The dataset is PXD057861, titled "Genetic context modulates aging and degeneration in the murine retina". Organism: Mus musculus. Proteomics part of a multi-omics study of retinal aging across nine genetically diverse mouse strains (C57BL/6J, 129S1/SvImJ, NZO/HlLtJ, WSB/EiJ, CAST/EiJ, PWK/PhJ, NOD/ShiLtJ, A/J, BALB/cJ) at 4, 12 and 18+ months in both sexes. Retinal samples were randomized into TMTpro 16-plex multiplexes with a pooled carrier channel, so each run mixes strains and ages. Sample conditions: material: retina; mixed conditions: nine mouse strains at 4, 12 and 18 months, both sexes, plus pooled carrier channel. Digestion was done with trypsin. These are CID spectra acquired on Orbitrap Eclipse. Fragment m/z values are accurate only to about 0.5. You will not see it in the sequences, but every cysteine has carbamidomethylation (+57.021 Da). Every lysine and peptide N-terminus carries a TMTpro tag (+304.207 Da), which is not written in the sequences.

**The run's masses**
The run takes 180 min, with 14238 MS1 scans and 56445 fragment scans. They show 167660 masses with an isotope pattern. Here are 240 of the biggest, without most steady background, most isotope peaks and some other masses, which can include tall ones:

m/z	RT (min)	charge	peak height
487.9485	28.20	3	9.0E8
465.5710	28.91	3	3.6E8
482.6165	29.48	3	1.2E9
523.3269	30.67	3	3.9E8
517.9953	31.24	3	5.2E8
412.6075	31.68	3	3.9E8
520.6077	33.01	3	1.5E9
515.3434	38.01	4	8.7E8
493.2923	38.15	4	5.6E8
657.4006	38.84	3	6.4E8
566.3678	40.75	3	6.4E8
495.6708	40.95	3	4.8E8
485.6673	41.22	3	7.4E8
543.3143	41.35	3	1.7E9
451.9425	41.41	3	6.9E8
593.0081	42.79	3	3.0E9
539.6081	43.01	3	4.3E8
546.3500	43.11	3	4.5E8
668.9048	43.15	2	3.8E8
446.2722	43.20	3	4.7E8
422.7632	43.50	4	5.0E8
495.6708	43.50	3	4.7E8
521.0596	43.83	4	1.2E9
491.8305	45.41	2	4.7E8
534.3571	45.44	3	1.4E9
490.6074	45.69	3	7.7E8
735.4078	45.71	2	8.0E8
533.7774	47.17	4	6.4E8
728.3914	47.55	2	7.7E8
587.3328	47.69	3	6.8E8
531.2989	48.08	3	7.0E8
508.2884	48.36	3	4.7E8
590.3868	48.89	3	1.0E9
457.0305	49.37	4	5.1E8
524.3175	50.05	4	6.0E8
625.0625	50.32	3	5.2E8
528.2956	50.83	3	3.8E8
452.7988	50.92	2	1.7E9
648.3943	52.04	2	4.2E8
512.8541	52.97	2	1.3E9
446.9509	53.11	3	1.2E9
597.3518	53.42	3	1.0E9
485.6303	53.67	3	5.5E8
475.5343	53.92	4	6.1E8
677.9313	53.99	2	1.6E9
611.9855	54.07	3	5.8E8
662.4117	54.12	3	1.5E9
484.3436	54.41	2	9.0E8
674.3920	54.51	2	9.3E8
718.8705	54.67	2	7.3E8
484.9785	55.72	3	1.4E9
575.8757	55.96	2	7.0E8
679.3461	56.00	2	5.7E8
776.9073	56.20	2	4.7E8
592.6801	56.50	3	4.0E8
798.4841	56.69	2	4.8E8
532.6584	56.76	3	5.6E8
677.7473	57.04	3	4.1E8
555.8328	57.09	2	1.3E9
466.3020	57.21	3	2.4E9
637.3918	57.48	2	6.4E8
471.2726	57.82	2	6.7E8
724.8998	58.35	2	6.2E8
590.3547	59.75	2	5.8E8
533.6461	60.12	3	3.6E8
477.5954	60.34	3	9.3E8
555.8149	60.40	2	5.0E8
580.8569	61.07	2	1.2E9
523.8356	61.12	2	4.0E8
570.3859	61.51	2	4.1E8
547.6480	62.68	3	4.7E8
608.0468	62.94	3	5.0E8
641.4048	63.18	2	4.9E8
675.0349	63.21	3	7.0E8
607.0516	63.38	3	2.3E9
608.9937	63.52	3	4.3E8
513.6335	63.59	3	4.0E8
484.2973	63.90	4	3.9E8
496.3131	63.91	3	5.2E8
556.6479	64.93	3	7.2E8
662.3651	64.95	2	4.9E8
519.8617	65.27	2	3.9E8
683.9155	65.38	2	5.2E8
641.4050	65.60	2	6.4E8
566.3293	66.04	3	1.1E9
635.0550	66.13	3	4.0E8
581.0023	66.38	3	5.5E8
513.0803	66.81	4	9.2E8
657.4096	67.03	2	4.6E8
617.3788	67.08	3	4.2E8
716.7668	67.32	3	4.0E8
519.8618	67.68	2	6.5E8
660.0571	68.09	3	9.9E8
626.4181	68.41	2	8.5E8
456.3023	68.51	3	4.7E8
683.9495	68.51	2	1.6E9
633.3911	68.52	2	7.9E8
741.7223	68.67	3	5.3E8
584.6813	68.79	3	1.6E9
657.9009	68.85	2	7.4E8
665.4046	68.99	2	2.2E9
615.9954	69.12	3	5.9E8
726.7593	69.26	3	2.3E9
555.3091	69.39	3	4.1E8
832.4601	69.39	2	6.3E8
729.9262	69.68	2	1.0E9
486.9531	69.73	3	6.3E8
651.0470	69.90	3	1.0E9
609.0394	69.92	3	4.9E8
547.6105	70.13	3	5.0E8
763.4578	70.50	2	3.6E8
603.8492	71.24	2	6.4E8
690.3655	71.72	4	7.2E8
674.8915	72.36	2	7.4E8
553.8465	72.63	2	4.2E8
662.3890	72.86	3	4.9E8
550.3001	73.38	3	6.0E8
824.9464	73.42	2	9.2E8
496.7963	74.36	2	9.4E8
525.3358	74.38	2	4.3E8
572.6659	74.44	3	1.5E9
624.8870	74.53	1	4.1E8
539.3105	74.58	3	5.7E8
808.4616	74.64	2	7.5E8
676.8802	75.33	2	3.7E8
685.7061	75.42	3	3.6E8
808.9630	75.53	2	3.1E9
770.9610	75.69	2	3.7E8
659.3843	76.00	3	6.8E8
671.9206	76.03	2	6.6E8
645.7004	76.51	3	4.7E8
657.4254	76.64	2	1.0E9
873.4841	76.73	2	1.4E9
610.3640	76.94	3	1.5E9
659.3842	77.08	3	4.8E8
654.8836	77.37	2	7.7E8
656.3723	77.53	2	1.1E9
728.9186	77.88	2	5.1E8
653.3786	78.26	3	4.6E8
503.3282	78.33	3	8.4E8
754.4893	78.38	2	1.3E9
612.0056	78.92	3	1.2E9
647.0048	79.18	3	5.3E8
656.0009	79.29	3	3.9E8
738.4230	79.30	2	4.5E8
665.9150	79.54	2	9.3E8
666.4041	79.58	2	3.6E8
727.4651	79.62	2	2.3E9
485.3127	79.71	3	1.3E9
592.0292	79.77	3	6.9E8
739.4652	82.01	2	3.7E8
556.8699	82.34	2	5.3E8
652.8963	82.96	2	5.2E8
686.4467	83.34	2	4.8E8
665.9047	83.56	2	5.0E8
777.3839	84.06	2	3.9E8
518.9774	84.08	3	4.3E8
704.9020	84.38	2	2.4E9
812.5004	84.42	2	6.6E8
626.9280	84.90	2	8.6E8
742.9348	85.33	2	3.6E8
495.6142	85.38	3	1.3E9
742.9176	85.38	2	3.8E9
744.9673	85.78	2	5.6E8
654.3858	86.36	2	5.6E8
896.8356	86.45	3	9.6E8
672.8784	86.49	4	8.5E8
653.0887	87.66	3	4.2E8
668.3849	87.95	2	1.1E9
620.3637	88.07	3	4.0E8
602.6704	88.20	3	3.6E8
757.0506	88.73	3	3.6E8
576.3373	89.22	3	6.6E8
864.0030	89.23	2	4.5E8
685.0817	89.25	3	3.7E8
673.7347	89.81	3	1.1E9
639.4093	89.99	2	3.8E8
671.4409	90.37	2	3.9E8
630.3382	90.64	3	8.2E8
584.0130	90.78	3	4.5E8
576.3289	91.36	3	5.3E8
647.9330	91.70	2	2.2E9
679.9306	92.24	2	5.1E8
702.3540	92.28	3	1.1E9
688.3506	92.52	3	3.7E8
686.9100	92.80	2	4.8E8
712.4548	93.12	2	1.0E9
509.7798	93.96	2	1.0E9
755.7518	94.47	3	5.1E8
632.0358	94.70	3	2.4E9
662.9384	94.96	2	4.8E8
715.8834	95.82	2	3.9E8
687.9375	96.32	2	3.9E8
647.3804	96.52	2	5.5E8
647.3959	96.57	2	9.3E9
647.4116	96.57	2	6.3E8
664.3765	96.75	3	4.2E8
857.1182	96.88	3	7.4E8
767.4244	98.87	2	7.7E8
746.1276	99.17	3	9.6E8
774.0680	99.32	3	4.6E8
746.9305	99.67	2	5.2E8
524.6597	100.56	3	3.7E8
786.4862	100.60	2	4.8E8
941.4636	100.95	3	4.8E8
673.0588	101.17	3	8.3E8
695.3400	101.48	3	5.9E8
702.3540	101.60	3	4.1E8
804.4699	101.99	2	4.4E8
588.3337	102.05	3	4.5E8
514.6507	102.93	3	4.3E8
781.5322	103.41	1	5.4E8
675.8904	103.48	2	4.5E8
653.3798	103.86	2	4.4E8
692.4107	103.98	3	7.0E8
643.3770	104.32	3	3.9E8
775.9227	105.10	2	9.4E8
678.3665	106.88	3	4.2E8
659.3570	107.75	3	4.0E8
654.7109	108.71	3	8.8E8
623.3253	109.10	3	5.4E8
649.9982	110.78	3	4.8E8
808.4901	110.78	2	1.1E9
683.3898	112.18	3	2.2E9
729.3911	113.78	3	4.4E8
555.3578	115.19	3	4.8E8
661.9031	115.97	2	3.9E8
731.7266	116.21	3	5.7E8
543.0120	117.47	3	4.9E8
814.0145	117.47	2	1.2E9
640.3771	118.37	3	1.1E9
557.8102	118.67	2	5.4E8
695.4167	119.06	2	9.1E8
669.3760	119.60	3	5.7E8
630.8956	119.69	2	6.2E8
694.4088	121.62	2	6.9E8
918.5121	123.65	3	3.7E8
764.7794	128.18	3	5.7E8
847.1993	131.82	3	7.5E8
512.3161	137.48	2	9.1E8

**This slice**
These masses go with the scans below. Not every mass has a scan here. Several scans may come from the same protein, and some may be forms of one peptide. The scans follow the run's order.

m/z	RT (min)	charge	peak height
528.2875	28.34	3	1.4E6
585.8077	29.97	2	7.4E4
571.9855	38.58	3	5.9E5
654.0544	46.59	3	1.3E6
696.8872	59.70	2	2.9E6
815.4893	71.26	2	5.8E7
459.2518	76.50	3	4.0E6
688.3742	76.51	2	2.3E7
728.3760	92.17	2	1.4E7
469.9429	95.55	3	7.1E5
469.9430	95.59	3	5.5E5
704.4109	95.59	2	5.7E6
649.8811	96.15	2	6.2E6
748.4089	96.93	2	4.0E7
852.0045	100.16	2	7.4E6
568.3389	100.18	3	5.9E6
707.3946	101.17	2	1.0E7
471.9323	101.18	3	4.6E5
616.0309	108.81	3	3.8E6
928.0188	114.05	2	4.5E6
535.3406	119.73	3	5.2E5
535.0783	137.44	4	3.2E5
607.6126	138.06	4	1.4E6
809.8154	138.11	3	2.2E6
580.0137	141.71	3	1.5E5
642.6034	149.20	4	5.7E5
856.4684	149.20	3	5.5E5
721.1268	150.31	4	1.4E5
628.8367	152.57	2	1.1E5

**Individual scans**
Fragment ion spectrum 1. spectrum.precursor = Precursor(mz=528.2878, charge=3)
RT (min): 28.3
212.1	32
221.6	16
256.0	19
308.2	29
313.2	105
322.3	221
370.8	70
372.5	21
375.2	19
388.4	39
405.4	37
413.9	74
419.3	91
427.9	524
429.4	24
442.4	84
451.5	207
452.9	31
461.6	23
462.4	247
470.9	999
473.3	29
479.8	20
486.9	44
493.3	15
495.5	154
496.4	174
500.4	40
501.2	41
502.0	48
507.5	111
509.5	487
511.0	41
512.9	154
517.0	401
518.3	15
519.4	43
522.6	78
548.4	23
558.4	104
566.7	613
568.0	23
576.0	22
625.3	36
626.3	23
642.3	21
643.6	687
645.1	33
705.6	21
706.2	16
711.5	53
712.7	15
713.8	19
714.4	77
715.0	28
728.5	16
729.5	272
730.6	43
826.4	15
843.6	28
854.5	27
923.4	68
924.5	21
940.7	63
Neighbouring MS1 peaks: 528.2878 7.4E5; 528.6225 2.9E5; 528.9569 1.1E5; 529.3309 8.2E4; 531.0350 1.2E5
Proposed peptide: HSNPNYDK - 0.99
Source protein: Cytoplasmic dynein 1 heavy chain 1 (Dync1h1, Q9JHU4)
Peak assignments: 470.9 -> y5(2+); 643.6 -> b3; 566.7 -> b7(2+) or y2; 427.9 -> b5(2+); 509.5 -> b6(2+); 729.5 -> y3; 322.3 -> b3(2+); 451.5 -> y1; 442.4 -> b1; 940.7 -> y5; 730.6 -> y3 isotope; 843.6 -> y4; 854.5 -> b5

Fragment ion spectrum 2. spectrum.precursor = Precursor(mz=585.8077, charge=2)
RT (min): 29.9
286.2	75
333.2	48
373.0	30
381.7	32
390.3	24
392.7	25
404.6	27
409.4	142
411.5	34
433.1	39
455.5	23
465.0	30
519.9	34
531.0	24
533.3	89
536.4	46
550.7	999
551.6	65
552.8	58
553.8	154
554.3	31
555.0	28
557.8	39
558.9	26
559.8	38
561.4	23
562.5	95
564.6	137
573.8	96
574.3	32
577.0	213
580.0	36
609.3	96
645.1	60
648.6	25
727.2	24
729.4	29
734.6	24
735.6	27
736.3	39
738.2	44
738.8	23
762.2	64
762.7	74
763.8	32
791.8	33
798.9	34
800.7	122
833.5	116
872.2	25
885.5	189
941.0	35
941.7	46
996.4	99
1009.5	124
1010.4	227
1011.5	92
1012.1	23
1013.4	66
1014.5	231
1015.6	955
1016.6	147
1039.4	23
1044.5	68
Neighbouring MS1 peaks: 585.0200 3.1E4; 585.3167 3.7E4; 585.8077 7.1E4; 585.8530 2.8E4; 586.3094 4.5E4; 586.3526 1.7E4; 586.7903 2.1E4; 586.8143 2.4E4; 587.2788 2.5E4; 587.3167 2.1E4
Proposed peptide: QEAEAYR - 0.45; or none of these - 0.55
Source protein: GA-binding protein subunit beta-1 (Gabpb1, Q00420) (or a close relative), if the peptide is right
Peak assignments: 577.0 -> prec-H2O(2+); 409.4 -> y3; 833.5 -> b5; 996.4 -> b6; 609.3 -> y5; 562.5 -> b2

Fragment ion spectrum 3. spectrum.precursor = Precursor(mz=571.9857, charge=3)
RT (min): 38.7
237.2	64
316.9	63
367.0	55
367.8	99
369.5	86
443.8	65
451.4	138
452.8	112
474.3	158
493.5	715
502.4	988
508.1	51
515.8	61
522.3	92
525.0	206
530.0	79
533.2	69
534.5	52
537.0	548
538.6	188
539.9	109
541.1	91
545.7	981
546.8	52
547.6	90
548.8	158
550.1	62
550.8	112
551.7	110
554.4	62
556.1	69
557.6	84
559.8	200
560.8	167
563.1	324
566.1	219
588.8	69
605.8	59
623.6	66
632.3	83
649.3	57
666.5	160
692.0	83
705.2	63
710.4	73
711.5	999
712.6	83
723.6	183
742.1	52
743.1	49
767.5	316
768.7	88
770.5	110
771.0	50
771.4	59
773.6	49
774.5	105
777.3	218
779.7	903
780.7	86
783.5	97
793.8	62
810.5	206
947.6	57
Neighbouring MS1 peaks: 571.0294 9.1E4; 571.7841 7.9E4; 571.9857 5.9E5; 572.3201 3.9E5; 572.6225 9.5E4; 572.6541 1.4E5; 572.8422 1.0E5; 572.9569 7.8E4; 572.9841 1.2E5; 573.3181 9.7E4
Proposed peptide: YGADVHTQSK - 0.99
Source protein: GA-binding protein subunit beta-1 (Gabpb1, Q00420)
Peak assignments: 711.5 -> b4; 502.4 -> y6(2+); 493.5 -> y6-H2O(2+); 767.5 -> y4; 566.1 -> prec-H2O(3+); 810.5 -> b5; 525.0 -> b7(2+); 559.8 -> y7(2+); 666.5 -> y3; 474.3 -> b6(2+); 451.4 -> y1; 550.8 -> y7-H2O(2+); 452.8 -> y5(2+); 712.6 -> b4 isotope; 632.3 -> b9(2+); 588.8 -> b8(2+); 443.8 -> y5-H2O(2+); 515.8 -> b7-H2O(2+); 947.6 -> b6

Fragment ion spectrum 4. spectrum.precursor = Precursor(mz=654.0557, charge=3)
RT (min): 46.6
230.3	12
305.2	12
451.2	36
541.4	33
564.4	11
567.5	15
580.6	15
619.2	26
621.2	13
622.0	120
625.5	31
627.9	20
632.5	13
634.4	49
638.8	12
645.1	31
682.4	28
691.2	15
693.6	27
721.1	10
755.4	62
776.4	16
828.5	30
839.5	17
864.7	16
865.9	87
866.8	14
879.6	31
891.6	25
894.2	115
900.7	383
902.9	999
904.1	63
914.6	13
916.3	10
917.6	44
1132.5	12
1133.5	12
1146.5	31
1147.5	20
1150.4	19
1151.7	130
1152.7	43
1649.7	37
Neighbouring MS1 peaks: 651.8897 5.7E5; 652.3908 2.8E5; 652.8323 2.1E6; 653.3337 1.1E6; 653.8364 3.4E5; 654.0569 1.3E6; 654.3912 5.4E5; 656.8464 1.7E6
Proposed peptide: SQEKGELEK - 0.90
Source protein: Apoptotic chromatin condensation inducer in the nucleus (Acin1, Q9JIX8)
Peak assignments: 755.4 -> b8(2+); 634.4 -> b6(2+); 451.2 -> y1; 541.4 -> b4(2+); 879.6 -> y5; 625.5 -> b6-H2O(2+); 693.6 -> y3

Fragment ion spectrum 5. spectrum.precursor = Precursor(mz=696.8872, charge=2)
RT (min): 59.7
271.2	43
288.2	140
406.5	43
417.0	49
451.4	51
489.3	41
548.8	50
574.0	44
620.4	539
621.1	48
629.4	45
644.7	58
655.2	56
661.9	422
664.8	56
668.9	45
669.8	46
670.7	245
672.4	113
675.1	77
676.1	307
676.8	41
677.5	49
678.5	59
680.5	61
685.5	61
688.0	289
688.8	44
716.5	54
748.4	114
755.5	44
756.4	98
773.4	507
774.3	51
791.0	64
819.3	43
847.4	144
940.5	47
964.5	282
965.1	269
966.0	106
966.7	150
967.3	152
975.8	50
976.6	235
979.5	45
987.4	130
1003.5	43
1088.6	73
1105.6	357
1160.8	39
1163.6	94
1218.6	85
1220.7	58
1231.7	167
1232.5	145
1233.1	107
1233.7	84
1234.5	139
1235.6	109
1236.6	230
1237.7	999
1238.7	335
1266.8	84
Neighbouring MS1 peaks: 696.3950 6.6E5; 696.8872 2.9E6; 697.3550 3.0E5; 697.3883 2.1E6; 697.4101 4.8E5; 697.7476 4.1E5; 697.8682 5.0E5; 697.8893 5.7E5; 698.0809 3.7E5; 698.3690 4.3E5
Proposed peptide: TVDQVEELR - 0.99
Source protein: Cytoplasmic dynein 1 heavy chain 1 (Dync1h1, Q9JHU4)
Peak assignments: 620.4 -> b3; 773.4 -> y6; 1105.6 -> b7; 688.0 -> prec-H2O(2+); 976.6 -> b6; 847.4 -> b5; 288.2 -> y2; 987.4 -> y8; 748.4 -> b4; 756.4 -> y6-NH3; 1218.6 -> b8; 1088.6 -> b7-NH3; 774.3 -> y6 isotope; 755.5 -> y6-H2O; 271.2 -> y2-NH3

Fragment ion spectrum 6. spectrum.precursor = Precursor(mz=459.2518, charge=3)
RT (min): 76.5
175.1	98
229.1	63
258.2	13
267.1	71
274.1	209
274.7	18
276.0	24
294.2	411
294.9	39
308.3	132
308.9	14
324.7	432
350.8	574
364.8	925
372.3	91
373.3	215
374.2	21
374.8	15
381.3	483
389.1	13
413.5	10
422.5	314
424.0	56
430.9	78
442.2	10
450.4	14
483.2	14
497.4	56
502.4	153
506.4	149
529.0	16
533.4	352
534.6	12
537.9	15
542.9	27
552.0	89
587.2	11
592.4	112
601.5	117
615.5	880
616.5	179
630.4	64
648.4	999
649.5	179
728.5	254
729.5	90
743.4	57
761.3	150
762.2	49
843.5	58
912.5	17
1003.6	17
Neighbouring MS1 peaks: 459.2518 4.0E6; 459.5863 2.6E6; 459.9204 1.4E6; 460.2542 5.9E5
Proposed peptide: EVPEDEVVR - 0.99
Source protein: Protein LYRIC (Mtdh, Q80WJ7)
Peak assignments: 364.8 -> y6-H2O(2+); 533.4 -> b2; 422.5 -> y7(2+); 728.5 -> y6-H2O; 373.3 -> y3; 274.1 -> y2; 502.4 -> b6(2+) or y4; 601.5 -> b8(2+); 592.4 -> b8-H2O(2+); 175.1 -> y1; 729.5 -> y6-H2O isotope; 552.0 -> b7(2+); 630.4 -> b3; 843.5 -> y7; 542.9 -> b7-H2O(2+); 374.2 -> y3 isotope; 1003.6 -> b6

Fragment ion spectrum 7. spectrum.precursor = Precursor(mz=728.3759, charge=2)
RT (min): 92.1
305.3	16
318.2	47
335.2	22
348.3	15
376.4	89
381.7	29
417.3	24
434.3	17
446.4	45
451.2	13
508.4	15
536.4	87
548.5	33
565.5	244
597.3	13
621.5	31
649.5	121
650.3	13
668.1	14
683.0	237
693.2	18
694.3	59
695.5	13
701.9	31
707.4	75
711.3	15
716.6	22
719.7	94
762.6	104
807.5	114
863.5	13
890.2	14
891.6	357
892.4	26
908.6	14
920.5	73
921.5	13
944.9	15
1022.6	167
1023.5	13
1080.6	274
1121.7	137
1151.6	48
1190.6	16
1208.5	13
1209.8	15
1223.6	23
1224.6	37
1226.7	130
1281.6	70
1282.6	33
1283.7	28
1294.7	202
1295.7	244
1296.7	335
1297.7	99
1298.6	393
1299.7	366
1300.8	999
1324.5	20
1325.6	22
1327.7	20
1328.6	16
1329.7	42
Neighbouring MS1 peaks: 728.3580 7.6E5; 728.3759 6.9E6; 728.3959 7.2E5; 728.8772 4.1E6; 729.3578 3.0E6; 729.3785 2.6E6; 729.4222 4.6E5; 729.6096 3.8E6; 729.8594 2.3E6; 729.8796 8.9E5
Proposed peptide: ACILEMVCR - 0.99
Source protein: Short-wave-sensitive opsin 1 (Opn1sw, P51491)
Peak assignments: 891.6 -> b5; 1080.6 -> y8; 565.5 -> y4; 1022.6 -> b6; 1121.7 -> b7; 649.5 -> b3; 807.5 -> y6; 762.6 -> b4; 719.7 -> prec-H2O(2+); 376.4 -> b1; 536.4 -> b2; 920.5 -> y7; 1281.6 -> b8; 694.3 -> y5; 318.2 -> y2-NH3; 1282.6 -> b8 isotope; 548.5 -> y4-NH3; 621.5 -> a3; 892.4 -> b5 isotope; 417.3 -> y3-NH3; 335.2 -> y2; 434.3 -> y3; 508.4 -> a2; 650.3 -> b3 isotope; 921.5 -> y7 isotope; 1023.5 -> b6 isotope; 695.5 -> y5 isotope

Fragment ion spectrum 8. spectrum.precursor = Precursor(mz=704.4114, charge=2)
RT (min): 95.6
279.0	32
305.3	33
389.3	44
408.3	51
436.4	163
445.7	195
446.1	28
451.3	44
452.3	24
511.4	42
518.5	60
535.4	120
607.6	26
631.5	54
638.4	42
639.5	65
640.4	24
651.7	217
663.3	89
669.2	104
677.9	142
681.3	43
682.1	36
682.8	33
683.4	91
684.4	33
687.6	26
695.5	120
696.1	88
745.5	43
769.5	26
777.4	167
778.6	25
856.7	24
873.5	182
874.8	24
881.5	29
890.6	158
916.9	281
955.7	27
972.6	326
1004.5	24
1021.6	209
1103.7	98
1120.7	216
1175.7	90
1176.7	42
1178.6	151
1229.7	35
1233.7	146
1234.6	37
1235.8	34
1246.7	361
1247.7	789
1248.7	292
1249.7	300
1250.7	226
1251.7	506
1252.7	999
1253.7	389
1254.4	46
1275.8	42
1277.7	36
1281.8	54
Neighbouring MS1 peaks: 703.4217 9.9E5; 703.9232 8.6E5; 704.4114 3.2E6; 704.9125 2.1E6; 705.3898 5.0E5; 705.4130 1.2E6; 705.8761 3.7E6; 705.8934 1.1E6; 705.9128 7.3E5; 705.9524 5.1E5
Proposed peptide: MVQNLMVLR - 0.99
Source protein: Glucose-6-phosphate 1-dehydrogenase X (G6pdx, Q00612) (or a close relative)
Peak assignments: 972.6 -> y8; 1120.7 -> b7; 1021.6 -> b6; 873.5 -> y7; 777.4 -> b4; 436.4 -> b1; 890.6 -> b5; 1233.7 -> b8; 535.4 -> b2; 695.5 -> prec-H2O(2+); 663.3 -> b3; 518.5 -> y4; 631.5 -> y5; 408.3 -> a1; 745.5 -> y6; 1234.6 -> b8 isotope; 778.6 -> b4 isotope; 1004.5 -> b6-NH3

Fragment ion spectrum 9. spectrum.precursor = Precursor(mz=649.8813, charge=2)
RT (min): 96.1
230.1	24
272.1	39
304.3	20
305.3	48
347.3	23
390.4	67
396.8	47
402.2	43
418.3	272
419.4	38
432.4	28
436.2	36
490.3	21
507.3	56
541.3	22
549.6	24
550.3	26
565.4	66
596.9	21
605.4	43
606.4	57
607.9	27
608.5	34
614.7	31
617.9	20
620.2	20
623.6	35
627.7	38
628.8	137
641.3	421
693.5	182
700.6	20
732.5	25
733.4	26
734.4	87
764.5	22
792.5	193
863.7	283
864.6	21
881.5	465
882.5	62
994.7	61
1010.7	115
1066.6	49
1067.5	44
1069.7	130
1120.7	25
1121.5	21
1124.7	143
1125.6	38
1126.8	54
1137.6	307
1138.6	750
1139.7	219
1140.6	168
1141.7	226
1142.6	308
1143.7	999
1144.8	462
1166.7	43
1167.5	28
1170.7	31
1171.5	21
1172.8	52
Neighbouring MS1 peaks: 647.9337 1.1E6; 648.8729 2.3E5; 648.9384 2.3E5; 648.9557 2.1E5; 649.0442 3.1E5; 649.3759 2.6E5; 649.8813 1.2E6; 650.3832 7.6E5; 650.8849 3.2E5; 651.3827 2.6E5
Proposed peptide: LFQVAFNR - 0.99
Source protein: Cytoplasmic dynein 1 heavy chain 1 (Dync1h1, Q9JHU4)
Peak assignments: 881.5 -> y7; 641.3 -> prec-H2O(2+); 863.7 -> b5; 418.3 -> b1; 792.5 -> b4; 693.5 -> b3; 1124.7 -> b7; 1010.7 -> b6; 734.4 -> y6; 390.4 -> a1; 565.4 -> b2; 882.5 -> y7 isotope; 606.4 -> y5; 507.3 -> y4; 1125.6 -> b7 isotope; 419.4 -> b1 isotope; 436.2 -> y3; 764.5 -> a4; 490.3 -> y4-NH3; 864.6 -> b5 isotope

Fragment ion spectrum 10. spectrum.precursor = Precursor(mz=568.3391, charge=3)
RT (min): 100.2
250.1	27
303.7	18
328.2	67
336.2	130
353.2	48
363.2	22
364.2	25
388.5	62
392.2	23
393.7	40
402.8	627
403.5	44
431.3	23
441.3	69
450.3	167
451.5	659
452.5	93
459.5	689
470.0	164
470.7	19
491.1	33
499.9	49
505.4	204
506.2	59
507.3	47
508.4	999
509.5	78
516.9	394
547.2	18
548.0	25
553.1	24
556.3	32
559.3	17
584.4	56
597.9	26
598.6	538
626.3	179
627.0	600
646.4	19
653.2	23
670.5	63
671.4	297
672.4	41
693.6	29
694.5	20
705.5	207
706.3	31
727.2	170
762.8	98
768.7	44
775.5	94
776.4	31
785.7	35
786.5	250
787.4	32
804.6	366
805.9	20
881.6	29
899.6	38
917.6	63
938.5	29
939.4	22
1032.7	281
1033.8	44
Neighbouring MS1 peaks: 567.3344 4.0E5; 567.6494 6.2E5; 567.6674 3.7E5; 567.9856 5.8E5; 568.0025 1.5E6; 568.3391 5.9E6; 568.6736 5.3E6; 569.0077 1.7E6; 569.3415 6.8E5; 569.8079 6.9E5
Proposed peptide: FGPVVIDYGK - 0.99
Source protein: Cytoplasmic dynein 1 heavy chain 1 (Dync1h1, Q9JHU4)
Peak assignments: 508.4 -> y2; 459.5 -> b6(2+); 451.5 -> y1; 402.8 -> b5(2+); 598.6 -> b8(2+); 516.9 -> b7(2+); 804.6 -> b5; 671.4 -> y3; 1032.7 -> b7; 786.5 -> y4; 705.5 -> b4; 626.3 -> y9(2+); 450.3 -> y5(2+) or b6-H2O(2+); 336.2 -> y3(2+); 452.5 -> y1 isotope; 509.5 -> y2 isotope; 917.6 -> b6; 499.9 -> y6(2+); 1033.8 -> b7 isotope; 672.4 -> y3 isotope; 787.4 -> y4 isotope; 706.3 -> b4 isotope; 597.9 -> y8(2+)

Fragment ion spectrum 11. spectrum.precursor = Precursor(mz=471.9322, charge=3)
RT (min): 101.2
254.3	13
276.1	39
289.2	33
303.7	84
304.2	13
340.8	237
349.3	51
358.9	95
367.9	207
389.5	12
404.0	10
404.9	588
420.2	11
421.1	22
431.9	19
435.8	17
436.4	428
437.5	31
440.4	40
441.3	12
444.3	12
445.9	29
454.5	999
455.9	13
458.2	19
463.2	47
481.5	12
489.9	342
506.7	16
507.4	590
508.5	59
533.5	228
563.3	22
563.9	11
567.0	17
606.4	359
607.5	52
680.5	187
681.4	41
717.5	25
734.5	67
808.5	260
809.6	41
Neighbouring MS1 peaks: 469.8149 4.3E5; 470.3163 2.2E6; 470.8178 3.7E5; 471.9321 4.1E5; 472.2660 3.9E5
Against scan 9, this peptide measures about 115.03 Da heavier. Recurring here: scan 9's y3, y4, y5 and y6. Moved by the same mass: scan 9's b1 to 533.5 (b2 here), b2 to 680.5 (b3 here), b3 to 808.5 (b4 here).
Proposed peptide: DLFQVAFNR - 0.99
Source protein: Cytoplasmic dynein 1 heavy chain 1 (Dync1h1, Q9JHU4)
Peak assignments: 454.5 -> b5(2+); 507.4 -> y4; 404.9 -> b4(2+); 436.4 -> y3; 606.4 -> y5; 489.9 -> b6(2+); 808.5 -> b4; 340.8 -> b3(2+); 533.5 -> b2; 367.9 -> y6(2+); 680.5 -> b3; 358.9 -> y6-H2O(2+); 303.7 -> y5(2+); 734.5 -> y6; 508.5 -> y4 isotope; 607.5 -> y5 isotope; 809.6 -> b4 isotope; 681.4 -> b3 isotope; 289.2 -> y2; 437.5 -> y3 isotope; 717.5 -> y6-NH3

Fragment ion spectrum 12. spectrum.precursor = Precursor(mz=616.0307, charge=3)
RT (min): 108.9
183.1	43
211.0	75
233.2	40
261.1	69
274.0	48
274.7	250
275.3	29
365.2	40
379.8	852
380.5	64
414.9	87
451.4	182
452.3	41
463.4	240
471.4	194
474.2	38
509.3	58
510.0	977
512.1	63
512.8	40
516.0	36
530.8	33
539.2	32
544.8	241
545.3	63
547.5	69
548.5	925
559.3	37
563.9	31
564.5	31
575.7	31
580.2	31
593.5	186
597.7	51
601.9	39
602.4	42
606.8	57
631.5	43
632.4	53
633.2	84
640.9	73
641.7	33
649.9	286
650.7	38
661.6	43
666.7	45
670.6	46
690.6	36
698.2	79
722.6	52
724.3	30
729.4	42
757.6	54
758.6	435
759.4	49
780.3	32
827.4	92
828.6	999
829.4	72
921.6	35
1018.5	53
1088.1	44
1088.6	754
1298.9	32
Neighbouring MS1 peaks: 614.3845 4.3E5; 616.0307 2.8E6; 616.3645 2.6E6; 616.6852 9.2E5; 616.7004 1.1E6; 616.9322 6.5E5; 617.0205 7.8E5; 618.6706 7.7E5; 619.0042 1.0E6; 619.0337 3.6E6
Proposed peptide: YFNVPYPLPK - 0.99
Source protein: Puromycin-sensitive aminopeptidase (Npepps, Q11011)
Peak assignments: 828.6 -> b4; 510.0 -> y6(2+); 548.5 -> y2; 379.8 -> y4(2+); 1088.6 -> b6; 758.6 -> y4; 649.9 -> b8(2+); 274.7 -> y2(2+); 544.8 -> b6(2+); 463.4 -> b5(2+); 593.5 -> b7(2+); 451.4 -> y1; 414.9 -> b4(2+); 640.9 -> b8-H2O(2+); 829.4 -> b4 isotope; 759.4 -> y4 isotope; 661.6 -> y3; 729.4 -> b3; 452.3 -> y1 isotope; 921.6 -> y5; 1298.9 -> b8

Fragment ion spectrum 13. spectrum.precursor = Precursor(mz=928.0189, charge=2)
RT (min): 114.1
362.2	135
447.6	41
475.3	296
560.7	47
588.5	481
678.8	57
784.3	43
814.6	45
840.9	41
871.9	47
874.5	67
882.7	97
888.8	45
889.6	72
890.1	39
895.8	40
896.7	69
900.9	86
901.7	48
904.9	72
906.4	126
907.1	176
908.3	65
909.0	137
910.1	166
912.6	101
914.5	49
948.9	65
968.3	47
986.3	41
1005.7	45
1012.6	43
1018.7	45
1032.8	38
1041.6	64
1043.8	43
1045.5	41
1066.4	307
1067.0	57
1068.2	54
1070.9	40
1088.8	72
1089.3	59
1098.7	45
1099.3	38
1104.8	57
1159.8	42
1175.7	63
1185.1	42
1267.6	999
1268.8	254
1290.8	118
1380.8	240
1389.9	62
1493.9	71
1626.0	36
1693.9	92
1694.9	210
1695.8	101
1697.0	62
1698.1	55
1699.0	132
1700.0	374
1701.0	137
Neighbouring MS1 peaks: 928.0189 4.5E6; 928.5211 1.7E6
Proposed peptide: GLLPEDTFIVGYAR - 0.99
Source protein: Glucose-6-phosphate 1-dehydrogenase X (G6pdx, Q00612)
Peak assignments: 1267.6 -> y11; 588.5 -> b3; 475.3 -> b2; 1268.8 -> y11 isotope; 1380.8 -> y12; 362.2 -> b1; 1290.8 -> b9; 912.6 -> b6-NH3; 1493.9 -> y13; 1041.6 -> y9; 1389.9 -> b10; 814.6 -> b5; 1012.6 -> b7-H2O; 1159.8 -> b8-H2O; 447.6 -> a2

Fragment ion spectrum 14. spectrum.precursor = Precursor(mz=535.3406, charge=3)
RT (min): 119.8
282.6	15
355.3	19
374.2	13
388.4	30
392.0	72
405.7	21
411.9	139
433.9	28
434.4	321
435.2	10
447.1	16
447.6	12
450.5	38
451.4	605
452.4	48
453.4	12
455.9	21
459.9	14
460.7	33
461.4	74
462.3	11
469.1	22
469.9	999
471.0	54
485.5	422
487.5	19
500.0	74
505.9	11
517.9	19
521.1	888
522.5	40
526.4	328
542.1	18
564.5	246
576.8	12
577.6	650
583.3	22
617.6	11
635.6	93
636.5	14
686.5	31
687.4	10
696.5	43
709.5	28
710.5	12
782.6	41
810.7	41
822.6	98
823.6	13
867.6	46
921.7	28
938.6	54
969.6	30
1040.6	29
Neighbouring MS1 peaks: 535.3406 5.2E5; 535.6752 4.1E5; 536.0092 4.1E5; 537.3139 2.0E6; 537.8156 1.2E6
Proposed peptide: YQLLFALK - 0.99
Source protein: Tudor-interacting repair regulator protein (Nudt16l1, Q8VHN8)
Peak assignments: 521.1 -> b6(2+); 577.6 -> b7(2+); 451.4 -> y1; 485.5 -> b5(2+); 564.5 -> y2; 411.9 -> b4(2+); 822.6 -> b4; 635.6 -> y3; 392.0 -> y4(2+); 452.4 -> y1 isotope; 782.6 -> y4; 969.6 -> b5; 1040.6 -> b6; 709.5 -> b3; 636.5 -> y3 isotope; 823.6 -> b4 isotope; 710.5 -> b3 isotope

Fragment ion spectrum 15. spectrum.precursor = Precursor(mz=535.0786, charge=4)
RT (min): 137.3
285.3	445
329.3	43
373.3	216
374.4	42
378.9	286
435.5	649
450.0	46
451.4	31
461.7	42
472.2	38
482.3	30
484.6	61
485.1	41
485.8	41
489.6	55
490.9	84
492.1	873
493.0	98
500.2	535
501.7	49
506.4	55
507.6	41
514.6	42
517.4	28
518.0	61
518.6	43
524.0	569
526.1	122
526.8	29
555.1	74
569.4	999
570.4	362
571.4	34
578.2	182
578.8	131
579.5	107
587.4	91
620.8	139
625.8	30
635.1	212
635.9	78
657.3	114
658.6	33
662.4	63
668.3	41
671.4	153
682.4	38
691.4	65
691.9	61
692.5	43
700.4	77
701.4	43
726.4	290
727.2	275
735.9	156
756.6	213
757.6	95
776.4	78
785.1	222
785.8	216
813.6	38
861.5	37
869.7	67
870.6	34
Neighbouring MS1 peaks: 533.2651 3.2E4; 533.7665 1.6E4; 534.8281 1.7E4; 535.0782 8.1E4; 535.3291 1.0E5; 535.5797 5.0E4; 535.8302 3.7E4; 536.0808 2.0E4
Proposed peptide: LAPAVLLSGLTEVPVPTR - 0.99
Source protein: Sodium bicarbonate cotransporter 3 (Slc4a7, Q8BTY2)
Peak assignments: 569.4 -> y5; 492.1 -> b7(2+); 435.5 -> b6(2+); 285.3 -> y5(2+); 570.4 -> y5 isotope; 785.1 -> b13(2+); 373.3 -> y3; 756.6 -> b5; 635.1 -> y12(2+); 578.2 -> y11(2+); 735.9 -> b12(2+); 671.4 -> b11(2+); 620.8 -> b10(2+); 657.3 -> b4; 757.6 -> b5 isotope; 869.7 -> b6; 691.4 -> y13(2+); 489.6 -> b2; 506.4 -> y9(2+); 374.4 -> y3 isotope; 668.3 -> y6; 870.6 -> b6 isotope

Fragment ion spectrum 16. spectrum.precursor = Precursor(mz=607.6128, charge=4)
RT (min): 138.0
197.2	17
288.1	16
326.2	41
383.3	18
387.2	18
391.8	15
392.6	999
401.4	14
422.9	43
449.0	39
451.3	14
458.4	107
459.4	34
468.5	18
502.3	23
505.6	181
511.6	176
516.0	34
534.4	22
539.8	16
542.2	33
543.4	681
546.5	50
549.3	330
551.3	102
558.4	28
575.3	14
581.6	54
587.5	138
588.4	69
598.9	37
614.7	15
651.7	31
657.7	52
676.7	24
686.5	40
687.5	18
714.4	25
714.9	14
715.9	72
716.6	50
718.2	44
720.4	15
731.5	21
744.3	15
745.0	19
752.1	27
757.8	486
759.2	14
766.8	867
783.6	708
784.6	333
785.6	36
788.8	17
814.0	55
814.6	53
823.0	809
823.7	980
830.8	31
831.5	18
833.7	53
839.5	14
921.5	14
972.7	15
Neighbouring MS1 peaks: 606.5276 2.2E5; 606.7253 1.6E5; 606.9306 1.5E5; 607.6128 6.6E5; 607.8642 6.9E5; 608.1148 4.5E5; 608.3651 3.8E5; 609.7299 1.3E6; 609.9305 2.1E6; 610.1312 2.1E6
Proposed peptide: GIFEALRPLETLPVEGLIR - 0.99
Source protein: Cytoplasmic dynein 1 heavy chain 1 (Dync1h1, Q9JHU4)
Peak assignments: 392.6 -> y7(2+); 766.8 -> b11(2+); 823.0 -> b12(2+); 783.6 -> y7; 757.8 -> b11-H2O(2+); 784.6 -> y7 isotope; 587.5 -> y5; 458.4 -> y4; 715.9 -> b10(2+); 588.4 -> y5 isotope; 546.5 -> b7(2+); 686.5 -> y6; 449.0 -> y8(2+); 459.4 -> y4 isotope; 651.7 -> b9(2+); 687.5 -> y6 isotope

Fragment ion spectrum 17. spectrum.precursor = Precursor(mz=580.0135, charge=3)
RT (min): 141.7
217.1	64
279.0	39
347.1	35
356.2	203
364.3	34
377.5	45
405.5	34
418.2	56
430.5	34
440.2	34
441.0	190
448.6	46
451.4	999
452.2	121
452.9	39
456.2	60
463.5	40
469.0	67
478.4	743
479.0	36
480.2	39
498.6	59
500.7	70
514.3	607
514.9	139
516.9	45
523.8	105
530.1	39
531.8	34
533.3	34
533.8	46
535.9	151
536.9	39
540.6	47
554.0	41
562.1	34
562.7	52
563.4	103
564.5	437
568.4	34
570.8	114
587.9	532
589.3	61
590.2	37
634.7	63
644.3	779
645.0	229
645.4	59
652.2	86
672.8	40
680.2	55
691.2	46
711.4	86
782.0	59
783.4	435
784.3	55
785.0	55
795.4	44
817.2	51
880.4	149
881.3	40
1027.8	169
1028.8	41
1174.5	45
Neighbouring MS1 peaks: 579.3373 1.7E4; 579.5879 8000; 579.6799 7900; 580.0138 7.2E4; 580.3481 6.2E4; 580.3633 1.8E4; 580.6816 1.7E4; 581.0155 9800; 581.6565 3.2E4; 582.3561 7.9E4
Proposed peptide: LSFMPFFLK - 0.99
Source protein: Lipoamide acyltransferase component of branched-chain alpha-keto acid dehydrogenase complex, mitochondrial (Dbt, P53395)
Peak assignments: 451.4 -> y1; 644.3 -> b8(2+); 478.4 -> y5(2+); 514.3 -> b6(2+); 587.9 -> b7(2+); 564.5 -> y2; 783.4 -> b4; 356.2 -> y3(2+); 441.0 -> b5(2+); 880.4 -> b5; 452.2 -> y1 isotope; 652.2 -> b3; 711.4 -> y3; 418.2 -> b1; 784.3 -> b4 isotope; 1174.5 -> b7; 881.3 -> b5 isotope

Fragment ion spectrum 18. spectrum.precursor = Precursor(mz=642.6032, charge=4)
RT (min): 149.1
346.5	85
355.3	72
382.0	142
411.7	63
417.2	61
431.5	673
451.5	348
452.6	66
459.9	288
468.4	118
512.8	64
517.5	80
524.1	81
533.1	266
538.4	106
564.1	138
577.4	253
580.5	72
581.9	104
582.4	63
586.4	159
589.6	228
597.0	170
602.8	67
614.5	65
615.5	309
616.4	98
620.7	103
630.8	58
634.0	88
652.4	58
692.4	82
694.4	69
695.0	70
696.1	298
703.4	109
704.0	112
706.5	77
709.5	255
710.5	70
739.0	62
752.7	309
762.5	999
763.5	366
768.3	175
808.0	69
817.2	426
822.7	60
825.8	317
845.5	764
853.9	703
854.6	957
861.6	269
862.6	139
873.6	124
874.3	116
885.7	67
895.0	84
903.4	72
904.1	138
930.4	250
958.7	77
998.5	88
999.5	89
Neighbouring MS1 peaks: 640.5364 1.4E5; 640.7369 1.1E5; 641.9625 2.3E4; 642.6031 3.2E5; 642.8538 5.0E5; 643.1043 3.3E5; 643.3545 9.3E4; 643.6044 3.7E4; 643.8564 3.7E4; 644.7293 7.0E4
Proposed peptide: FYFVGDEDLLEIIGNSK - 0.99
Source protein: Cytoplasmic dynein 1 heavy chain 1 (Dync1h1, Q9JHU4)
Peak assignments: 762.5 -> b3; 853.9 -> y13(2+); 431.5 -> b4(2+); 817.2 -> b11(2+); 763.5 -> b3 isotope; 451.5 -> y1; 825.8 -> y12(2+); 752.7 -> b10(2+); 615.5 -> b2; 696.1 -> b9(2+); 861.6 -> b4; 533.1 -> y7(2+); 709.5 -> y4; 930.4 -> b13(2+); 589.6 -> y8(2+); 768.3 -> y11(2+); 862.6 -> b4 isotope; 873.6 -> b12(2+); 468.4 -> y6(2+); 703.4 -> y10(2+); 538.4 -> y2; 616.4 -> b2 isotope; 692.4 -> y4-NH3; 958.7 -> b14(2+); 355.3 -> y4(2+); 580.5 -> y8-H2O(2+); 710.5 -> y4 isotope; 808.0 -> b11-H2O(2+); 452.6 -> y1 isotope; 822.7 -> y5; 652.4 -> y3

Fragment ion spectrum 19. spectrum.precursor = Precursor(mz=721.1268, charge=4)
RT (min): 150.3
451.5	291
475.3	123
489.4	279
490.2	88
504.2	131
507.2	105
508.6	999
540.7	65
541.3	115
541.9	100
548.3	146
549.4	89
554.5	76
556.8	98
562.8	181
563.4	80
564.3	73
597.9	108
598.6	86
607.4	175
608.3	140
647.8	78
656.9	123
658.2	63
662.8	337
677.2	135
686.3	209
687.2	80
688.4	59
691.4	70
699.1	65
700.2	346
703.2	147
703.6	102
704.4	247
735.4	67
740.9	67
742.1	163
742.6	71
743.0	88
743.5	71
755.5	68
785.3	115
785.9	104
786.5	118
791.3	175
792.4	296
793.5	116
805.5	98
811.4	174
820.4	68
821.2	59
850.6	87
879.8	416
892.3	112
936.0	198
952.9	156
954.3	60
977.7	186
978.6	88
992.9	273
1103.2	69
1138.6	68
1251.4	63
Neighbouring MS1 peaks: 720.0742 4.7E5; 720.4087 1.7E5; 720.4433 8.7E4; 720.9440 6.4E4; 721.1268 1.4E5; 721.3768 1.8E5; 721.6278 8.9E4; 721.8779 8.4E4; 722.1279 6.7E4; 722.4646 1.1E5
Proposed peptide: CVLNWFGDWSTEALYQVGK - 0.99
Source protein: Cytoplasmic dynein 1 heavy chain 1 (Dync1h1, Q9JHU4)
Peak assignments: 508.6 -> y2; 879.8 -> y13(2+); 700.2 -> y10(2+); 451.5 -> y1; 992.9 -> b14(2+); 936.0 -> b13(2+); 977.7 -> b5; 791.3 -> b4; 607.4 -> y3; 742.1 -> b9(2+); 656.9 -> y9(2+); 541.9 -> y7(2+); 978.6 -> b5 isotope; 1103.2 -> y16(2+); 735.4 -> y4

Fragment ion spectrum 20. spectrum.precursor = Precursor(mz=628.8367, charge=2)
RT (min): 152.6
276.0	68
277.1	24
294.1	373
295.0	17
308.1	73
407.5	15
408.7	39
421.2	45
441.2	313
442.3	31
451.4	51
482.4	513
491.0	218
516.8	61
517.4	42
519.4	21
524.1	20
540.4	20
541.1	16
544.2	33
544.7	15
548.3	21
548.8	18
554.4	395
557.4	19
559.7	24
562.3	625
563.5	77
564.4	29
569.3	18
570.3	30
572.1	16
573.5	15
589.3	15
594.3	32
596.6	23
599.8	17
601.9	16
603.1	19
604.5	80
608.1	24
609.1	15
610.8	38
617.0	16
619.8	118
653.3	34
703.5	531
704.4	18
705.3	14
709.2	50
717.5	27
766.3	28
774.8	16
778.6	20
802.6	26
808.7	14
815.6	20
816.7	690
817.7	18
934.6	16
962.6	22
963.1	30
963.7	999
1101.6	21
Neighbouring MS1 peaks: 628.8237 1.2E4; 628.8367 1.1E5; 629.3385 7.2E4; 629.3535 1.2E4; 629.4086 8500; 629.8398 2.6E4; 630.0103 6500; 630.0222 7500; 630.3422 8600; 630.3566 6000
Proposed peptide: WLVLFCD - 0.99
Source protein: Cytoplasmic dynein 1 heavy chain 1 (Dync1h1, Q9JHU4)
Peak assignments: 963.7 -> b5; 816.7 -> b4; 703.5 -> b3; 554.4 -> y4; 294.1 -> y2; 441.2 -> y3; 619.8 -> prec-H2O(2+); 604.5 -> b2; 442.3 -> y3 isotope; 704.4 -> b3 isotope; 817.7 -> b4 isotope

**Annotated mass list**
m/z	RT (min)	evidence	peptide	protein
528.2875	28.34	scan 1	HSNPNYDK	Dync1h1
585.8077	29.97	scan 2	QEAEAYR (only a guess)	Gabpb1 (or a close relative), if the peptide is right
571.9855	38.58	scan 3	YGADVHTQSK	Gabpb1
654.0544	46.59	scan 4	SQEKGELEK	Acin1
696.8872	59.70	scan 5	TVDQVEELR	Dync1h1
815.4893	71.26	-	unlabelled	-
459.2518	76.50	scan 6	EVPEDEVVR	Mtdh
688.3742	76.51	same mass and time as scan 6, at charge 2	EVPEDEVVR	Mtdh
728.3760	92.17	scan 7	ACILEMVCR	Opn1sw
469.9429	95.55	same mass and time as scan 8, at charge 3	MVQNLMVLR	G6pdx (or a close relative)
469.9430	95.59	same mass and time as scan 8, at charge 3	MVQNLMVLR	G6pdx (or a close relative)
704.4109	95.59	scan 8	MVQNLMVLR	G6pdx (or a close relative)
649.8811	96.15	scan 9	LFQVAFNR	Dync1h1
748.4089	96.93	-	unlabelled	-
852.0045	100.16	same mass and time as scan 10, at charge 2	FGPVVIDYGK	Dync1h1
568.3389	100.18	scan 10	FGPVVIDYGK	Dync1h1
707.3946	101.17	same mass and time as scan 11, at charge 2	DLFQVAFNR	Dync1h1
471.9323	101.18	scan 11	DLFQVAFNR	Dync1h1
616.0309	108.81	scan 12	YFNVPYPLPK	Npepps
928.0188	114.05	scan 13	GLLPEDTFIVGYAR	G6pdx
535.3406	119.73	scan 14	YQLLFALK	Nudt16l1
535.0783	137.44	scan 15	LAPAVLLSGLTEVPVPTR	Slc4a7
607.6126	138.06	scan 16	GIFEALRPLETLPVEGLIR	Dync1h1
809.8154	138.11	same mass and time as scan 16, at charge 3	GIFEALRPLETLPVEGLIR	Dync1h1
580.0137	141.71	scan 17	LSFMPFFLK	Dbt
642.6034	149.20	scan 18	FYFVGDEDLLEIIGNSK	Dync1h1
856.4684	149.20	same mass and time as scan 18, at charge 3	FYFVGDEDLLEIIGNSK	Dync1h1
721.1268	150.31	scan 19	CVLNWFGDWSTEALYQVGK	Dync1h1
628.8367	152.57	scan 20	WLVLFCD	Dync1h1

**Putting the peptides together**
- Scans 1, 5, 9, 10, 11, 16, 18, 19 and 20: 9 peptides of Cytoplasmic dynein 1 heavy chain 1 (Dync1h1, Q9JHU4). These scans cover residues 1100-1109, 1627-1643, 1983-1990, 2656-2662, 2803-2821, 3087-3105, 3209-3217 and 3860-3868 of its 4644 residues.
- Scans 8 and 13: 2 peptides of Glucose-6-phosphate 1-dehydrogenase X (G6pdx, Q00612). These scans cover residues 59-72 and 207-215 of its 515 residues. 1 of the peptides could also come from a close relative.